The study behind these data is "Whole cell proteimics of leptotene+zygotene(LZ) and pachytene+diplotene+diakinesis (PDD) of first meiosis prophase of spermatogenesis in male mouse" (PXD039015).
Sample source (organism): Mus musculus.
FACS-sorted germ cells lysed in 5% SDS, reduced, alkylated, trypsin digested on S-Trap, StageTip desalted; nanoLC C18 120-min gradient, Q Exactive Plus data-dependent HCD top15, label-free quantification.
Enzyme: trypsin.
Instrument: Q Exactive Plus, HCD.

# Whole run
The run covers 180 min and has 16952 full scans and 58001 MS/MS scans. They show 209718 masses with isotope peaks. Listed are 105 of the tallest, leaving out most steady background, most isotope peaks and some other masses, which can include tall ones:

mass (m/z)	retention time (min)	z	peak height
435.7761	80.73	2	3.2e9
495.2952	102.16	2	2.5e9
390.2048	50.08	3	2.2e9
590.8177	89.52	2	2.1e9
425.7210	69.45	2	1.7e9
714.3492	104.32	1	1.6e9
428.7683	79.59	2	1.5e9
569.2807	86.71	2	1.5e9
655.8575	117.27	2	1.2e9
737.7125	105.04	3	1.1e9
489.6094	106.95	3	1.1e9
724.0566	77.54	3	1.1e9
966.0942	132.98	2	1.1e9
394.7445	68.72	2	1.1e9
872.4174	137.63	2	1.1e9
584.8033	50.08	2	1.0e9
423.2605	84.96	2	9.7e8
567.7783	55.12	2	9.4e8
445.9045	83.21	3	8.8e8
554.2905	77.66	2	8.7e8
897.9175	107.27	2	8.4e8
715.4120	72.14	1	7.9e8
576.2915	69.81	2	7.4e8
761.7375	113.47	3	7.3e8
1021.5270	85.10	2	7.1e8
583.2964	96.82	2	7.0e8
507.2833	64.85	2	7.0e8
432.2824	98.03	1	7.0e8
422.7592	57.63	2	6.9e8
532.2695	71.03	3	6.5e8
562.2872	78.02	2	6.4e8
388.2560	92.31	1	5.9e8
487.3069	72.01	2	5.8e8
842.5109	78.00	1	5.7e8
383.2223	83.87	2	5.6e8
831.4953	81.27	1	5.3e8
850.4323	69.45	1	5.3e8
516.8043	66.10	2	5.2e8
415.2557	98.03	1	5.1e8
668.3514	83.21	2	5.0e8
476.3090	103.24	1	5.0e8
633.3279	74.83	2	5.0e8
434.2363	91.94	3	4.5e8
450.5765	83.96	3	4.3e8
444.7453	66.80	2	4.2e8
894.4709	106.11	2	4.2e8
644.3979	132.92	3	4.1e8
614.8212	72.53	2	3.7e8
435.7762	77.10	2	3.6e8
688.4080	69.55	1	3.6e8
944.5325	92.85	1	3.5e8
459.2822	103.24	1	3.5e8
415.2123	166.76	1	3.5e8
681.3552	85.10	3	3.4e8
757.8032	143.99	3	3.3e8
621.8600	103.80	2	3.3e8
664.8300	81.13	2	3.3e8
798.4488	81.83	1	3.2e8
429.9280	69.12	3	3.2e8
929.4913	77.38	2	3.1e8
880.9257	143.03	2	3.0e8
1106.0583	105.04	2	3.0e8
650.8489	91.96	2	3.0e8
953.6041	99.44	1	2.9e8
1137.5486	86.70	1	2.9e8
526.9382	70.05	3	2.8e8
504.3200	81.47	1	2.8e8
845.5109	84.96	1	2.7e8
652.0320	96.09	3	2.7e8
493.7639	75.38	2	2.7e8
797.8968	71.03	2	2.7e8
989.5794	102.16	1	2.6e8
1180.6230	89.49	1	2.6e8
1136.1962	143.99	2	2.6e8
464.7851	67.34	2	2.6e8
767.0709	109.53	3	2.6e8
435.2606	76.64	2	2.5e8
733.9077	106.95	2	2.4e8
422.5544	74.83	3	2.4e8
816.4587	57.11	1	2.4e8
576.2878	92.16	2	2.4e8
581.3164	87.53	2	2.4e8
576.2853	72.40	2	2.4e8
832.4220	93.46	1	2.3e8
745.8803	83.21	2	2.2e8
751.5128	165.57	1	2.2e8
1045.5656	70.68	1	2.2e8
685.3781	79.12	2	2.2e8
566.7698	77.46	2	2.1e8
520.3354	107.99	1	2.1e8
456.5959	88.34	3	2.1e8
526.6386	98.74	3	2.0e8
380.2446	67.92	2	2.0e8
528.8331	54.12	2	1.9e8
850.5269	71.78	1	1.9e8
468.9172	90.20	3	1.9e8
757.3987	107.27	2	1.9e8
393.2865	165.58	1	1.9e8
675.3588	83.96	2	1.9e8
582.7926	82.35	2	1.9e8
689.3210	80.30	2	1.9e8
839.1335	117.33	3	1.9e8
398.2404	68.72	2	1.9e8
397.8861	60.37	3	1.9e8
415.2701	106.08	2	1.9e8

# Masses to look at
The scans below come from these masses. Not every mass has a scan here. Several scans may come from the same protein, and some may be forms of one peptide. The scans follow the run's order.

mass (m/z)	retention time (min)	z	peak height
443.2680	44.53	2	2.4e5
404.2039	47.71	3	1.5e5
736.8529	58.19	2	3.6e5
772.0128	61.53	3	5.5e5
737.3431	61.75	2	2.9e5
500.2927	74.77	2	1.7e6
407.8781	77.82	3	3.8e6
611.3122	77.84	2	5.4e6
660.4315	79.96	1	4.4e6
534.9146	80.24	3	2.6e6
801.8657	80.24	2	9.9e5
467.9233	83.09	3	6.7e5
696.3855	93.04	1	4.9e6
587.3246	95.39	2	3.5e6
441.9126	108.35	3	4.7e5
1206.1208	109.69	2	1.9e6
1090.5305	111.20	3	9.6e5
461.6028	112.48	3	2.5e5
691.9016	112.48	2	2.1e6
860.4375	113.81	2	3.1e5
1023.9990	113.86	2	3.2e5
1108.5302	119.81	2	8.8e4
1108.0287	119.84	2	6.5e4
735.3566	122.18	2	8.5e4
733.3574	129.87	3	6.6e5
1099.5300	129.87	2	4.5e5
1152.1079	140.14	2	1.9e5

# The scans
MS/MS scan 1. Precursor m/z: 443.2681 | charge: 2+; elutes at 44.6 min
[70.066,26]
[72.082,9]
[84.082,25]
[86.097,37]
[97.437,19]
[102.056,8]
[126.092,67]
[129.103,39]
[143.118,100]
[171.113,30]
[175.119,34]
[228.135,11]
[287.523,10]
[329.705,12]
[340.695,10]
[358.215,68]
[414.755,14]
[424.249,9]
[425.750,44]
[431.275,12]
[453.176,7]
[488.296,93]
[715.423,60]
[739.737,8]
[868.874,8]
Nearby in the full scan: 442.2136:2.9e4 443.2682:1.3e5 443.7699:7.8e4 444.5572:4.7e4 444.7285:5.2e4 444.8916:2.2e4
Ion assignments: no assignments
Proposed sequence: not identified

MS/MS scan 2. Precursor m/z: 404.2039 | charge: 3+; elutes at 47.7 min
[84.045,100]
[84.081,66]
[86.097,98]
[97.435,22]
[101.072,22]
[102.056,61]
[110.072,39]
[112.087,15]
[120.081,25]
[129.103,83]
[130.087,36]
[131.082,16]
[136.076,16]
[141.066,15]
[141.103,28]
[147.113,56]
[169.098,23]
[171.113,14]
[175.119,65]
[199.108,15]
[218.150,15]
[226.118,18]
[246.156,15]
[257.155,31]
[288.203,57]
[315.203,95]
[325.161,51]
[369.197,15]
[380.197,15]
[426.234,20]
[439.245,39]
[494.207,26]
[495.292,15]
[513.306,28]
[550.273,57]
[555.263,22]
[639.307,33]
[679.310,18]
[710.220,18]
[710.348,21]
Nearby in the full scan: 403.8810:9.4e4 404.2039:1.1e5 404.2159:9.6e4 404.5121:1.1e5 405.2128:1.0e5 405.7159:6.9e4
Ion assignments: 175.119 -> y1 | 369.197 -> y3 | 555.263 -> y5 | 141.066 -> b2-18 | 639.307 -> b7-17 | 131.082 -> a2 | 84.045 -> imm Q-17 | 86.097 -> imm L/I | 101.072 -> imm Q | 110.072 -> imm H | 112.087 -> imm R-17
Proposed sequence: GTAQGLQDAHGR
Confidence: very likely, 90%
Source protein: tRNA endonuclease ANKZF1 (Ankzf1, Q80UU1)

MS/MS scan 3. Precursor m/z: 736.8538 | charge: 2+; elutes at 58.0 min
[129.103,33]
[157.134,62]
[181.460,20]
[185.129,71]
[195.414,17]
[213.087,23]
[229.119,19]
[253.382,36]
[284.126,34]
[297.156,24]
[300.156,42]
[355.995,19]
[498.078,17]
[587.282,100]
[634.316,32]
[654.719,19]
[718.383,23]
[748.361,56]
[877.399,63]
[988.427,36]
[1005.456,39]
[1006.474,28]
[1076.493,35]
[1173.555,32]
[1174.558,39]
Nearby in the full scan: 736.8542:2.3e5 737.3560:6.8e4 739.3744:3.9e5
Ion assignments: 634.316 -> y6 | 748.361 -> y7 | 877.399 -> y8 | 1005.456 -> y9 | 1076.493 -> y10 | 1173.555 -> y11 | 587.282 -> y11^2 | 185.129 -> b2 | 300.156 -> b3 | 129.103 -> y1-18 | 988.427 -> y9-17 | 157.134 -> a2 | 213.087 -> int(DP) | 229.119 -> int(LD) | 284.126 -> int(DPA) | 297.156 -> int(PAQ) | 1174.558 -> y11 13C
Proposed sequence: ALDPAQENGSSQQK
Confidence: near certain, 99%
Source protein: Endoribonuclease Dicer (Dicer1, Q8R418)

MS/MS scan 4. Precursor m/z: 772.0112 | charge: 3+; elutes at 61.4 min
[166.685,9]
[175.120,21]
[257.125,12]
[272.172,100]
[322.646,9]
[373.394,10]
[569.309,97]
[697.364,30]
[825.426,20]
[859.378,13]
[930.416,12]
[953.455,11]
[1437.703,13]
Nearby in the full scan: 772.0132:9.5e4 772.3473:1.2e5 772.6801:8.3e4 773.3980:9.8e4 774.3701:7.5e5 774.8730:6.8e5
Ion assignments: 175.120 -> y1 | 272.172 -> y2 | 569.309 -> y5 | 697.364 -> y6 | 825.426 -> y7 | 859.378 -> b9 | 930.416 -> b10 | 257.125 -> int(QQ)
Proposed sequence: ADADKSEAAAGDDGSQQQPAEPR
Confidence: very likely, 90%
Source protein: Myelin expression factor 2 (Myef2, Q8C854)

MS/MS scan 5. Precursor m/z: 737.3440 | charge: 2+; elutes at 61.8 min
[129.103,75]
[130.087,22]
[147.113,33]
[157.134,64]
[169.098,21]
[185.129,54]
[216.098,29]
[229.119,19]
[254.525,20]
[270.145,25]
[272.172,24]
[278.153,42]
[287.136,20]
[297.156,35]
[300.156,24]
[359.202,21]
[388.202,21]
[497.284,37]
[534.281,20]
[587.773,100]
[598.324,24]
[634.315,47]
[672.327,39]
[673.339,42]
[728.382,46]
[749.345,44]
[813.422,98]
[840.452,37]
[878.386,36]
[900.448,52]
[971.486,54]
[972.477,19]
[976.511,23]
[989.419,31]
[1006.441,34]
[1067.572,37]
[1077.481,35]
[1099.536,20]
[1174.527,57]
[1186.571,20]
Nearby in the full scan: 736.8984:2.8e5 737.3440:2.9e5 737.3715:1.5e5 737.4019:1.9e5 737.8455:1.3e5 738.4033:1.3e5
Relative to scan 3, the neutral mass is about 0.98 Da heavier. The peaks in common include scan 3's b2, b3 and y6. Shifted by that mass: scan 3's y7 to 749.345, y8 to 878.386, y9 to 1006.441, y10 to 1077.481, y11 to 1174.527.
Ion assignments: 147.113 -> y1 | 634.315 -> y6 | 749.345 -> y7 | 878.386 -> y8 | 1006.441 -> y9 | 1077.481 -> y10 | 1174.527 -> y11 | 587.773 -> y11^2 | 185.129 -> b2 | 300.156 -> b3 | 129.103 -> y1-18 | 130.087 -> y1-17 | 989.419 -> y9-17 | 157.134 -> a2 | 297.156 -> int(PAQ)
Proposed sequence: ALDPAQEN(+0.98)GSSQQK
Confidence: near certain, 98%
Source protein: Endoribonuclease Dicer (Dicer1, Q8R418)

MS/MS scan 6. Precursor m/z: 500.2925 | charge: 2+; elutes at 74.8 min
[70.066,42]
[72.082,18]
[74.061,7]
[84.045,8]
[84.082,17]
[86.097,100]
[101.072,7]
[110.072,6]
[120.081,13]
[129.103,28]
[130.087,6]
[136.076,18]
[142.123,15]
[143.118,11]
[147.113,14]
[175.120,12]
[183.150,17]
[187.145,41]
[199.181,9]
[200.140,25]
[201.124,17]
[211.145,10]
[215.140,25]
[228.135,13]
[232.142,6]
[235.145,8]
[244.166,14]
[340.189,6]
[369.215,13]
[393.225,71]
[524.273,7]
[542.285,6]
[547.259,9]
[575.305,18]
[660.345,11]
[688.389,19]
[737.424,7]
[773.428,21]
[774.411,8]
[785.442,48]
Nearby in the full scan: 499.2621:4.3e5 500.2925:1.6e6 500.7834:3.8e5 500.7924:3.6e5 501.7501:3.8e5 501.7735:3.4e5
Ion assignments: 147.113 -> y1 | 244.166 -> y2 | 575.305 -> y5 | 688.389 -> y6 | 785.442 -> y7 | 393.225 -> y7^2 | 215.140 -> b2 | 129.103 -> y1-18 | 130.087 -> y1-17 | 187.145 -> a2 | 183.150 -> int(PL-28) | 211.145 -> int(PL) | 340.189 -> int(PLE) | 542.285 -> int(PLETT) | 70.066 -> imm P | 74.061 -> imm T | 84.045 -> imm E-18 | 84.082 -> imm K-17 | 86.097 -> imm L/I
Proposed sequence: ITPLETTPK
Confidence: near certain, 99%
Source protein: Peroxisomal ATPase PEX1 (Pex1, Q5BL07)

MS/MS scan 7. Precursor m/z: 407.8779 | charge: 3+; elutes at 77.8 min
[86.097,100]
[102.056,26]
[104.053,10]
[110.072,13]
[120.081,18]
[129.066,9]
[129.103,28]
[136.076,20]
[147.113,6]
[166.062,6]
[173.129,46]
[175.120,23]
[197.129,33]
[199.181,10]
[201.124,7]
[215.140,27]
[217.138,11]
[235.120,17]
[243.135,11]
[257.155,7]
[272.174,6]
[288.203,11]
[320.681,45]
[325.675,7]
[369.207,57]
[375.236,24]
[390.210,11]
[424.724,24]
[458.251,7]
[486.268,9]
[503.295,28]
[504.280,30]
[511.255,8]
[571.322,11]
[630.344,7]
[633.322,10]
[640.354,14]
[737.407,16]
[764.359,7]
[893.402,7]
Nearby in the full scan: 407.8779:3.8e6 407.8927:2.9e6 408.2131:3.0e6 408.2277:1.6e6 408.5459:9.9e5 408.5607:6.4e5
Ion assignments: 175.120 -> y1 | 288.203 -> y2 | 375.236 -> y3 | 504.280 -> y4 | 633.322 -> y5 | 764.359 -> y6 | 893.402 -> y7 | 511.255 -> y8^2 | 201.124 -> b2 | 486.268 -> y4-18 | 173.129 -> a2 | 86.097 -> imm L/I | 102.056 -> imm E | 104.053 -> imm M
Proposed sequence: SLKEMEESIR
Confidence: near certain, 99%
Source protein: Glucosidase 2 subunit beta (Prkcsh, O08795)
Looks chimeric with: EILEPHLNTR, 3+, precursor 407.89. Ions: 243.135 -> b2 | 390.210 -> y3 | 503.295 -> y4 | 640.354 -> y5 | 737.407 -> y6

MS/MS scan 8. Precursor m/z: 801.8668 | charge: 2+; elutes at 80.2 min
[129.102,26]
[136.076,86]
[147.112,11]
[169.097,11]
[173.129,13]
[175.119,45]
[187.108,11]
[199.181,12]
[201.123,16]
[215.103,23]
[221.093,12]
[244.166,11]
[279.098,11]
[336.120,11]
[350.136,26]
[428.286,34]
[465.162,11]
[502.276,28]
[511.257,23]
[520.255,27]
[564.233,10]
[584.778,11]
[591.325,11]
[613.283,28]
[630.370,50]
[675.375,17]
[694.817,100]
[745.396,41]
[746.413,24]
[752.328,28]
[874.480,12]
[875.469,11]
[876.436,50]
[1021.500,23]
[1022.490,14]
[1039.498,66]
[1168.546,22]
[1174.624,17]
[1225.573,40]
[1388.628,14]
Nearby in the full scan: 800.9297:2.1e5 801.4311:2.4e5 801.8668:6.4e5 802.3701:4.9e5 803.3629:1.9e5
Ion assignments: 175.119 -> y1 | 502.276 -> y4 | 630.370 -> y5 | 745.396 -> y6 | 876.436 -> y7 | 1039.498 -> y8 | 520.255 -> y8^2 | 1168.546 -> y9 | 584.778 -> y9^2 | 1225.573 -> y10 | 613.283 -> y10^2 | 1388.628 -> y11 | 694.817 -> y11^2 | 752.328 -> y12^2 | 215.103 -> b2 | 564.233 -> b5 | 1021.500 -> y8-18 | 511.257 -> y8-18^2 | 187.108 -> a2 | 221.093 -> int(YG) | 279.098 -> int(DY) | 336.120 -> int(DYG) | 350.136 -> int(YGE) | 465.162 -> int(DYGE) | 136.076 -> imm Y
Proposed sequence: VDYGEYMDKNNVR
Confidence: near certain, 99%
Source protein: Single-stranded DNA-binding protein (Ssbp1, Q8R2K3)

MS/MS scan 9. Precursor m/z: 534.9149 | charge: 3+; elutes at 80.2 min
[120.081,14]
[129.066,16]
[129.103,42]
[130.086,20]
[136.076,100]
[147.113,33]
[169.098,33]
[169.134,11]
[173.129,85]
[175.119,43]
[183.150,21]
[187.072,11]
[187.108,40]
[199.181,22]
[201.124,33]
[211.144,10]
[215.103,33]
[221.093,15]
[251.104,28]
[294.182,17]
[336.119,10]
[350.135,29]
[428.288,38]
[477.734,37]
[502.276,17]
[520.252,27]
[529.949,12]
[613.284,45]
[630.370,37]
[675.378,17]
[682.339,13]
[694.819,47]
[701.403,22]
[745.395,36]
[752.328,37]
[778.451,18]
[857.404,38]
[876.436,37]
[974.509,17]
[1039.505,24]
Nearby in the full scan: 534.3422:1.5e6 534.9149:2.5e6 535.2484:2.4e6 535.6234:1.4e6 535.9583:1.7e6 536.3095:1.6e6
The same neutral mass as scan 8, in a different charge state and at about the same time. Recurring here: scan 8's y5, y6, y7, y8, y8^2, y10^2, y11^2 and y12^2.
Ion assignments: 175.119 -> y1 | 502.276 -> y4 | 630.370 -> y5 | 745.395 -> y6 | 876.436 -> y7 | 1039.505 -> y8 | 520.252 -> y8^2 | 613.284 -> y10^2 | 694.819 -> y11^2 | 752.328 -> y12^2 | 215.103 -> b2 | 187.108 -> a2 | 187.072 -> int(GE) | 221.093 -> int(YG) | 336.119 -> int(DYG) | 350.135 -> int(YGE) | 136.076 -> imm Y
Proposed sequence: VDYGEYMDKNNVR
Confidence: near certain, 99%
Source protein: Single-stranded DNA-binding protein (Ssbp1, Q8R2K3)

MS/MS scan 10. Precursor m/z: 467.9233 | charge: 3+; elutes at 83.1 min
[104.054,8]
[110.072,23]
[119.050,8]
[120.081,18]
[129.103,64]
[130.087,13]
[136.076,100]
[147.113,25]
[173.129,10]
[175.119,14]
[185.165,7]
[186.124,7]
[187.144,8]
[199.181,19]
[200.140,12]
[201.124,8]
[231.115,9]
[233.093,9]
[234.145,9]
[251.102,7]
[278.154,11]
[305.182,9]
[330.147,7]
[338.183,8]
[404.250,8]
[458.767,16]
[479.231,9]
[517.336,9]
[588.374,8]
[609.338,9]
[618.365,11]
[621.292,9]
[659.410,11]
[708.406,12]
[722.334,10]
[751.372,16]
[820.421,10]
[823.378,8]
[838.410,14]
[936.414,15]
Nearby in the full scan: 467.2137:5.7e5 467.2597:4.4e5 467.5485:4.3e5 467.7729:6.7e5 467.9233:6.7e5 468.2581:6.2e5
Ion assignments: 175.119 -> y1 | 751.372 -> y7 | 838.410 -> y8 | 479.231 -> y4-17 | 199.181 -> a2 | 338.183 -> int(SLH) | 110.072 -> imm H | 136.076 -> imm Y
Proposed sequence: LLSLHSPTGYGTR
Confidence: likely, 80%
Source protein: Neurobeachin like 1 (Nbeal1, E9PYP2), if the peptide is right
Looks chimeric with: QFAALVASK, 2+, precursor 467.77. Ions: 147.113 -> y1 | 234.145 -> y2 | 305.182 -> y3 | 404.250 -> y4 | 517.336 -> y5 | 588.374 -> y6 | 659.410 -> y7

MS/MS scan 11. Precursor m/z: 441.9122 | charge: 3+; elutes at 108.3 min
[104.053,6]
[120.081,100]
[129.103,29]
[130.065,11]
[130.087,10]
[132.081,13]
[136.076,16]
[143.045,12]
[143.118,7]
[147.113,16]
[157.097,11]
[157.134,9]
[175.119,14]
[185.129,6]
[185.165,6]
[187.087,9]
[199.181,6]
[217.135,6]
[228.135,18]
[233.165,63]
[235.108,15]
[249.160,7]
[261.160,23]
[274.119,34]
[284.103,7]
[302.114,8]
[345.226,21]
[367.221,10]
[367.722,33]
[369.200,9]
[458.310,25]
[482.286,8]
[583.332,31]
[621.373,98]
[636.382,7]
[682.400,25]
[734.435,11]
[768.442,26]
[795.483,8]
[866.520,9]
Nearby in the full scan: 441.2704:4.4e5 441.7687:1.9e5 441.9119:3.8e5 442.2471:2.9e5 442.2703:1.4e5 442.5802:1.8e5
Ion assignments: 175.119 -> y1 | 369.200 -> y3 | 482.286 -> y4 | 583.332 -> y5 | 682.400 -> y6 | 795.483 -> y7 | 866.520 -> y8 | 302.114 -> b2 | 284.103 -> b2-18 | 274.119 -> a2
Proposed sequence: DWGVALVTLHGR
Confidence: near certain, 99%
Source protein: tRNA-dihydrouridine(47) synthase [NAD(P)(+)]-like (Dus3l, Q91XI1)

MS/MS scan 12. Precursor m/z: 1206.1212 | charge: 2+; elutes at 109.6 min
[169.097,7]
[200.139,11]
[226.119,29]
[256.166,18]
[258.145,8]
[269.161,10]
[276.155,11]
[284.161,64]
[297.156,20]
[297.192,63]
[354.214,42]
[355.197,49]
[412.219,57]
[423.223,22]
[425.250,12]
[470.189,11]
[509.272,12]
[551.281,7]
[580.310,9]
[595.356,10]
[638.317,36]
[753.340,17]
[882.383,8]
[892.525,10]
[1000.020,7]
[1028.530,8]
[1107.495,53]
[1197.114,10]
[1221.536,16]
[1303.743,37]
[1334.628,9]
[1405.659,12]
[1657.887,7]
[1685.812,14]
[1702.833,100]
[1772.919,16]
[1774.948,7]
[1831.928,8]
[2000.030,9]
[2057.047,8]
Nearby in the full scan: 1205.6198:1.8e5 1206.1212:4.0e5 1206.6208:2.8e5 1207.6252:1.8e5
Ion assignments: 276.155 -> y2 | 423.223 -> y3 | 551.281 -> y4 | 638.317 -> y5 | 753.340 -> y6 | 882.383 -> y7 | 1107.495 -> y9 | 1221.536 -> y10 | 1334.628 -> y11 | 1405.659 -> y12 | 1702.833 -> y15 | 258.145 -> y2-18 | 1685.812 -> y15-17 | 1197.114 -> prec-18^2 | 226.119 -> int(AGP) | 297.156 -> int(AGPA) | 470.189 -> int(PQED)
Proposed sequence: AGLAGPAK(+43.01)PSLALNPQEDSQFEK
Confidence: toss-up, 50%
Alternative assignments: (+43.01)-AGLAGPAKPSLALNPQEDSQFEK (long shot, 15%)
Source protein: MKI67 FHA domain-interacting nucleolar phosphoprotein (Nifk, Q91VE6), if the peptide is right

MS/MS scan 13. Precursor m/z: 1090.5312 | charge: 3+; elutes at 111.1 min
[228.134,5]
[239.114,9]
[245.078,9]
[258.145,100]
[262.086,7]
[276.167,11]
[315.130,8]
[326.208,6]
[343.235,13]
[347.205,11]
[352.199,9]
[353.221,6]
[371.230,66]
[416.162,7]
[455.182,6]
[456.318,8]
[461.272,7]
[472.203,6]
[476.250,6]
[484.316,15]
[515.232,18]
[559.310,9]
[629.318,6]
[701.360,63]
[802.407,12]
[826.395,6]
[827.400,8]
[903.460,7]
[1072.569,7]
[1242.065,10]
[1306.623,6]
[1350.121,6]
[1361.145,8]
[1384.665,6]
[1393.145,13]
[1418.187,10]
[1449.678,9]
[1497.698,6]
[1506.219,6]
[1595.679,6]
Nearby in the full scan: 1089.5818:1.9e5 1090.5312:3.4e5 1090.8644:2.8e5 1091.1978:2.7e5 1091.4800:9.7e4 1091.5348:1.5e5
Ion assignments: no assignments
Proposed sequence: unassigned

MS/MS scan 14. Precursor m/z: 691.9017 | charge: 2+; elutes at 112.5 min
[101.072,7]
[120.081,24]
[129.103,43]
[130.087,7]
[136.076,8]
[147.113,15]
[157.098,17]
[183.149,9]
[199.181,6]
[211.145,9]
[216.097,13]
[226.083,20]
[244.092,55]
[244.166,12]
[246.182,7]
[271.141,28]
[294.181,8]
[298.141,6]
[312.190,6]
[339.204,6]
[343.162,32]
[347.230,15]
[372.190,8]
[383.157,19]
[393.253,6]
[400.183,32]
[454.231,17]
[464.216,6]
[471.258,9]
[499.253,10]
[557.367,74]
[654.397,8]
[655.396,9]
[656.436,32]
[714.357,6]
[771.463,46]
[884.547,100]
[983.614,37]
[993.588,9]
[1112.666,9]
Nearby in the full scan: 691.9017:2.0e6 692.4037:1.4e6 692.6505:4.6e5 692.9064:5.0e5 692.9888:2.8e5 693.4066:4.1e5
Ion assignments: 147.113 -> y1 | 246.182 -> y2 | 347.230 -> y3 | 557.367 -> y5 | 656.436 -> y6 | 771.463 -> y7 | 884.547 -> y8 | 983.614 -> y9 | 1112.666 -> y10 | 157.098 -> b2 | 271.141 -> b3 | 400.183 -> b4 | 499.253 -> b5 | 130.087 -> y1-17 | 383.157 -> b4-17 | 129.103 -> a2 | 372.190 -> a4 | 471.258 -> a5 | 183.149 -> int(PL-28) | 211.145 -> int(PL) | 216.097 -> int(NE-28) | 226.083 -> int(NE-18) | 244.092 -> int(NE) | 294.181 -> int(PLT-18) | 312.190 -> int(PLT) | 343.162 -> int(VNE)
Proposed sequence: GVNEVLDVPLTVK
Confidence: near certain, 99%
Source protein: a variant or close relative of tRNA-dihydrouridine(47) synthase [NAD(P)(+)]-like (Dus3l, Q91XI1)

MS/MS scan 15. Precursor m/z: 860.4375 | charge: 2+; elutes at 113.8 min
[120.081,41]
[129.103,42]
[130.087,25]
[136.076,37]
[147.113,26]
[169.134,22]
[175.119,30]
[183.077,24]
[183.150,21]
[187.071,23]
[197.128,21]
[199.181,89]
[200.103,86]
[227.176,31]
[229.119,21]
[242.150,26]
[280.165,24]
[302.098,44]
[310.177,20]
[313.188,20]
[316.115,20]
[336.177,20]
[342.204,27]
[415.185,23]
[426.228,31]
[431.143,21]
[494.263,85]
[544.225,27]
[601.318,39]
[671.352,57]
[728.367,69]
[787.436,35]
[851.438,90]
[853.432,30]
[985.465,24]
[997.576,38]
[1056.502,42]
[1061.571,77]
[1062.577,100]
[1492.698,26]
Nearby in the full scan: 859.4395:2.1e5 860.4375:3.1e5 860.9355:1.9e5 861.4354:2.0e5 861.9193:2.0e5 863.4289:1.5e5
Ion assignments: 147.113 -> y1 | 310.177 -> y2 | 129.103 -> y1-18 | 130.087 -> y1-17 | 851.438 -> prec-18^2 | 120.081 -> imm F | 136.076 -> imm Y
Proposed sequence: EPLQQVNFPDLEYK
Confidence: toss-up, 60%
Source protein: Centrosomal P4.1-associated protein (Cpap, Q569L8), if the peptide is right

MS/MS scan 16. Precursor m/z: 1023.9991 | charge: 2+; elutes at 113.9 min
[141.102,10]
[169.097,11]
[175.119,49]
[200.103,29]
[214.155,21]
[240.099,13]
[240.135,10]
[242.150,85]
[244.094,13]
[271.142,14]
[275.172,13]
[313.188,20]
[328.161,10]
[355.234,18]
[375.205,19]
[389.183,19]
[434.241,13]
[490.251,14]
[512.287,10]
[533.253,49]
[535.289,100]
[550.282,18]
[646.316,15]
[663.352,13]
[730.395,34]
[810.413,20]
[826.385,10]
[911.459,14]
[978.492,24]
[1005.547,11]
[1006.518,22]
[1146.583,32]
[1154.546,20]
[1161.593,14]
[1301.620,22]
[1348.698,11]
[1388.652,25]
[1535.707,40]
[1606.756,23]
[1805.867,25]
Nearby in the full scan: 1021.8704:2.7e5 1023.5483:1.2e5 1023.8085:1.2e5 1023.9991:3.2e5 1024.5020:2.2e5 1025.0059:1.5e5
Ion assignments: 275.172 -> y2 | 535.289 -> y4 | 663.352 -> y5 | 810.413 -> y6 | 911.459 -> y7 | 1154.546 -> y9 | 1301.620 -> y10 | 1388.652 -> y11 | 1535.707 -> y12 | 1606.756 -> y13 | 1805.867 -> y15 | 242.150 -> b2 | 313.188 -> b3 | 512.287 -> b5 | 646.316 -> y5-17 | 214.155 -> a2 | 200.103 -> int(QA) | 244.094 -> int(DQ) | 271.142 -> int(AQA) | 328.161 -> int(QAQ) | 389.183 -> int(QPY)
Proposed sequence: IQAQAFSFDQTFQPYQK
Confidence: very likely, 90%
Source protein: Cilia- and flagella-associated protein 300 (Cfap300, Q8CC70)

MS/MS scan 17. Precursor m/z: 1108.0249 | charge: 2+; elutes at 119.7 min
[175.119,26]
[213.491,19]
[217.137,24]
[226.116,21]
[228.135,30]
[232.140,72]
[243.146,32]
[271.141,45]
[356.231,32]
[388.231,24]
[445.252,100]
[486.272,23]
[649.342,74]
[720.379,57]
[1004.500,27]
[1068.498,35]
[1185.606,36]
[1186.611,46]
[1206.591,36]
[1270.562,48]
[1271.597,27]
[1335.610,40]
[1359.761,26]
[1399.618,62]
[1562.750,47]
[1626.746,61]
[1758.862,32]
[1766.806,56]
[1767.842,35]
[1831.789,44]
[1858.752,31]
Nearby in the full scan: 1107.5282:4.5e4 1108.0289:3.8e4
Ion assignments: 175.119 -> y1 | 232.140 -> y2 | 388.231 -> y4 | 445.252 -> y5 | 649.342 -> y7 | 720.379 -> y8 | 1068.498 -> y11 | 1270.562 -> y13 | 1399.618 -> y14 | 1626.746 -> y17 | 228.135 -> b3 | 1335.610 -> y14-64 | 1562.750 -> y17-64 | 271.141 -> int(GGGV)
Proposed sequence: IGGGVGFGGLEAMNSM(+15.99)AGFGGVGR at M+1
Confidence: very likely, 85%
Alternative assignments: IGGGVGFGGLEAM(+15.99)NSMAGFGGVGR at M+1 (long shot, 5%)
Source protein: Myelin expression factor 2 (Myef2, Q8C854)

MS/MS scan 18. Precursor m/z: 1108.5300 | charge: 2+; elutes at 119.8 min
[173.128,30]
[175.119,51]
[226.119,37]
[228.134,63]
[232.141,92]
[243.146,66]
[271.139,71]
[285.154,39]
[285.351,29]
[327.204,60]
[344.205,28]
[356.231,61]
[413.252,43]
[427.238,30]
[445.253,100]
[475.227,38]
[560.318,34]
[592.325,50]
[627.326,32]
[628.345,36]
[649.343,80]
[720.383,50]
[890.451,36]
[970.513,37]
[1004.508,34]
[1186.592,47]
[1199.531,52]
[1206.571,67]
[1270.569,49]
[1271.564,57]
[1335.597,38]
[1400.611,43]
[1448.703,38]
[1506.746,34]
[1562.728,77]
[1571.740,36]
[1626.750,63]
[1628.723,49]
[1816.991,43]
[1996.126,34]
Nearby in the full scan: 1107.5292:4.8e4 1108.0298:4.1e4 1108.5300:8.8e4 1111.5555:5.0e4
Ion assignments: 175.119 -> y1 | 232.141 -> y2 | 445.253 -> y5 | 592.325 -> y6 | 649.343 -> y7 | 720.383 -> y8 | 1199.531 -> y12 | 1270.569 -> y13 | 1626.750 -> y17 | 228.134 -> b3 | 285.154 -> b4 | 890.451 -> y10-64 | 1206.571 -> y13-64 | 1448.703 -> y15-64 | 627.326 -> b8-18 | 271.139 -> int(GGGV) | 1271.564 -> y13 13C
Proposed sequence: IGGGVGFGGLEAMNSM(+15.99)AGFGGVGR at M+2
Confidence: toss-up, 50%
Alternative assignments: IGGGVGFGGLEAM(+15.99)NSMAGFGGVGR at M+2 (toss-up, 40%)
Source protein: Myelin expression factor 2 (Myef2, Q8C854)

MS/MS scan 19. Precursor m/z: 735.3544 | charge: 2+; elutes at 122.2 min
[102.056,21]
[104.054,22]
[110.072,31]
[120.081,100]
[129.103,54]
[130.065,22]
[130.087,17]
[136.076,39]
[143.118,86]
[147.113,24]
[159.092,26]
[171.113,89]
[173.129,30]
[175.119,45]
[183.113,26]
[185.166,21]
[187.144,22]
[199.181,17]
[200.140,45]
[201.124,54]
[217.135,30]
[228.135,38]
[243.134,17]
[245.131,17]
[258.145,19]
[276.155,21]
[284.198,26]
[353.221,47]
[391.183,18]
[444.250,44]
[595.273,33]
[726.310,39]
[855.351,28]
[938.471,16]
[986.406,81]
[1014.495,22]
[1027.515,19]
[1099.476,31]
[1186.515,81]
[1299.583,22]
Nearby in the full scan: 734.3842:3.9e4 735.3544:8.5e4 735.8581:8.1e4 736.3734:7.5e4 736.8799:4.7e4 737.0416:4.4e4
Ion assignments: 147.113 -> y1 | 276.155 -> y2 | 391.183 -> y3 | 595.273 -> y5 | 726.310 -> y6 | 855.351 -> y7 | 986.406 -> y8 | 1099.476 -> y9 | 1186.515 -> y10 | 1299.583 -> y11 | 171.113 -> b2 | 284.198 -> b3 | 129.103 -> y1-18 | 130.087 -> y1-17 | 258.145 -> y2-18 | 353.221 -> b4-18 | 143.118 -> a2 | 173.129 -> int(IS-28) | 183.113 -> int(IS-18) | 201.124 -> int(IS) | 245.131 -> int(LM) | 102.056 -> imm E | 104.054 -> imm M | 120.081 -> imm F
Proposed sequence: AVISLMEMGFDEK
Confidence: near certain, 99%
Source protein: Ubiquitin-associated domain-containing protein 1 (Ubac1, Q8VDI7)

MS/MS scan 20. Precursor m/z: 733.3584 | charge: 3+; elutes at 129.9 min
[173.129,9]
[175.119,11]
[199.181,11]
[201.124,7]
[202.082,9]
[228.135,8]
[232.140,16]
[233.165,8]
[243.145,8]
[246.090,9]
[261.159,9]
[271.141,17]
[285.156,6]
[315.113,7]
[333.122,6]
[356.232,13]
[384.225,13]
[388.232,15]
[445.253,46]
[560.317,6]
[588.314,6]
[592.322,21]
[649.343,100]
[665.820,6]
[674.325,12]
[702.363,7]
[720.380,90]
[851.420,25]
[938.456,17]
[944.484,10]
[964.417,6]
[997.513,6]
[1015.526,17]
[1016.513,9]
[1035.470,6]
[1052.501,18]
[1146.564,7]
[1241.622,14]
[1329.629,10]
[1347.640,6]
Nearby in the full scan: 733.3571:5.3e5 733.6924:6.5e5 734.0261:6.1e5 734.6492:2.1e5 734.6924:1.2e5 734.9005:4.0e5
Ion assignments: 175.119 -> y1 | 232.140 -> y2 | 388.232 -> y4 | 445.253 -> y5 | 592.322 -> y6 | 649.343 -> y7 | 720.380 -> y8 | 851.420 -> y9 | 938.456 -> y10 | 1052.501 -> y11 | 228.135 -> b3 | 285.156 -> b4 | 384.225 -> b5 | 588.314 -> b7 | 702.363 -> b9 | 944.484 -> b11 | 1015.526 -> b12 | 1146.564 -> b13 | 1347.640 -> b15 | 1035.470 -> y11-17 | 997.513 -> b12-18 | 1329.629 -> b15-18 | 356.232 -> a5 | 560.317 -> a7 | 202.082 -> int(NS) | 246.090 -> int(MN) | 271.141 -> int(GGGV) | 315.113 -> int(MNS-18) | 333.122 -> int(MNS)
Proposed sequence: IGGGVGFGGLEAMNSMAGFGGVGR
Confidence: near certain, 99%
Source protein: Myelin expression factor 2 (Myef2, Q8C854)

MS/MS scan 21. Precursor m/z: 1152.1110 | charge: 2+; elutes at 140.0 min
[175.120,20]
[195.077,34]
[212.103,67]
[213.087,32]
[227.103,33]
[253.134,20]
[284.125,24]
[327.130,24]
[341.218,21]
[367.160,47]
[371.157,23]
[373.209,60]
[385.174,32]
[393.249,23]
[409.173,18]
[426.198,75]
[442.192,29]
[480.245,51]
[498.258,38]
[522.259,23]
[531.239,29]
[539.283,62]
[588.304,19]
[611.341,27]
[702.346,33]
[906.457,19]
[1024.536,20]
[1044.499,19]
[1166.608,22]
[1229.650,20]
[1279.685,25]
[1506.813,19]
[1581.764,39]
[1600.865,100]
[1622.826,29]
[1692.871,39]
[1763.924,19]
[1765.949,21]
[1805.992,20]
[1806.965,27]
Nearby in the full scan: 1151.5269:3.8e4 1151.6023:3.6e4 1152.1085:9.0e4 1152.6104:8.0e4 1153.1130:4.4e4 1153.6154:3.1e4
Ion assignments: 906.457 -> y8 | 1166.608 -> y10 | 1279.685 -> y11 | 1506.813 -> y13 | 1692.871 -> y15 | 1805.992 -> y16 | 284.125 -> b3 | 385.174 -> b4 | 498.258 -> b5 | 611.341 -> b6 | 1024.536 -> b10 | 367.160 -> b4-18 | 480.245 -> b5-18 | 341.218 -> int(NII)
Proposed sequence: (-17.03)-QATTIIADNIIFLSDQTKEKA
Confidence: very likely, 90%
Source protein: Single-stranded DNA-binding protein (Ssbp1, Q8R2K3)

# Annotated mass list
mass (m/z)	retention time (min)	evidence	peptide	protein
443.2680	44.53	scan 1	unlabelled	-
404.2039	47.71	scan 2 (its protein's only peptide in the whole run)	GTAQGLQDAHGR	Ankzf1 (rests on one peptide)
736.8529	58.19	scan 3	ALDPAQENGSSQQK	Dicer1
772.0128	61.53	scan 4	ADADKSEAAAGDDGSQQQPAEPR	Myef2
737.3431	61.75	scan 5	ALDPAQEN(+0.98)GSSQQK	Dicer1
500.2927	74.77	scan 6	ITPLETTPK	Pex1
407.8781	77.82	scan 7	SLKEMEESIR	Prkcsh
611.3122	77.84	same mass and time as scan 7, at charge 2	SLKEMEESIR	Prkcsh
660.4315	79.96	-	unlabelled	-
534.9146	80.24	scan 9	VDYGEYMDKNNVR	Ssbp1
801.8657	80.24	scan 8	VDYGEYMDKNNVR	Ssbp1
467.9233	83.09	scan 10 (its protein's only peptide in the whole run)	LLSLHSPTGYGTR (uncertain)	Nbeal1, if the peptide is right (rests on one peptide)
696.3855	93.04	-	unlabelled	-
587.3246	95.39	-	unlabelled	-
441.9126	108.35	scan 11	DWGVALVTLHGR	Dus3l
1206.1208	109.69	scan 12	AGLAGPAK(+43.01)PSLALNPQEDSQFEK (only a guess)	Nifk, if the peptide is right
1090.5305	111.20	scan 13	unlabelled	-
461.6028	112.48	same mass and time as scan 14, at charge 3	GVNEVLDVPLTVK	a variant or close relative of Dus3l
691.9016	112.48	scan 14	GVNEVLDVPLTVK	a variant or close relative of Dus3l
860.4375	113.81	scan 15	EPLQQVNFPDLEYK (uncertain)	Cpap, if the peptide is right
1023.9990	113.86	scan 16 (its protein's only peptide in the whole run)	IQAQAFSFDQTFQPYQK	Cfap300 (rests on one peptide)
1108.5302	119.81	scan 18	IGGGVGFGGLEAMNSM(+15.99)AGFGGVGR at M+2 (site uncertain)	Myef2
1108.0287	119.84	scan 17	IGGGVGFGGLEAMNSM(+15.99)AGFGGVGR at M+1 (site uncertain)	Myef2
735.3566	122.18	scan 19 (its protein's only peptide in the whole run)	AVISLMEMGFDEK	Ubac1 (rests on one peptide)
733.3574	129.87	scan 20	IGGGVGFGGLEAMNSMAGFGGVGR	Myef2
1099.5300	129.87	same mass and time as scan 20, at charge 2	IGGGVGFGGLEAMNSMAGFGGVGR	Myef2
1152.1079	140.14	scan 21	(-17.03)-QATTIIADNIIFLSDQTKEKA	Ssbp1

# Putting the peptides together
- Scans 4, 17, 18 and 20: 2 peptides of Myelin expression factor 2 (Myef2, Q8C854). These scans cover residues 2-24 and 368-391 of its 591 residues.
- Scans 8, 9 and 21: 2 peptides of Single-stranded DNA-binding protein (Ssbp1, Q8R2K3). These scans cover residues 114-126 and 128-148 of its 148 residues.
- Scans 11 and 14: 2 peptides of tRNA-dihydrouridine(47) synthase [NAD(P)(+)]-like (Dus3l, Q91XI1) or of its close relatives.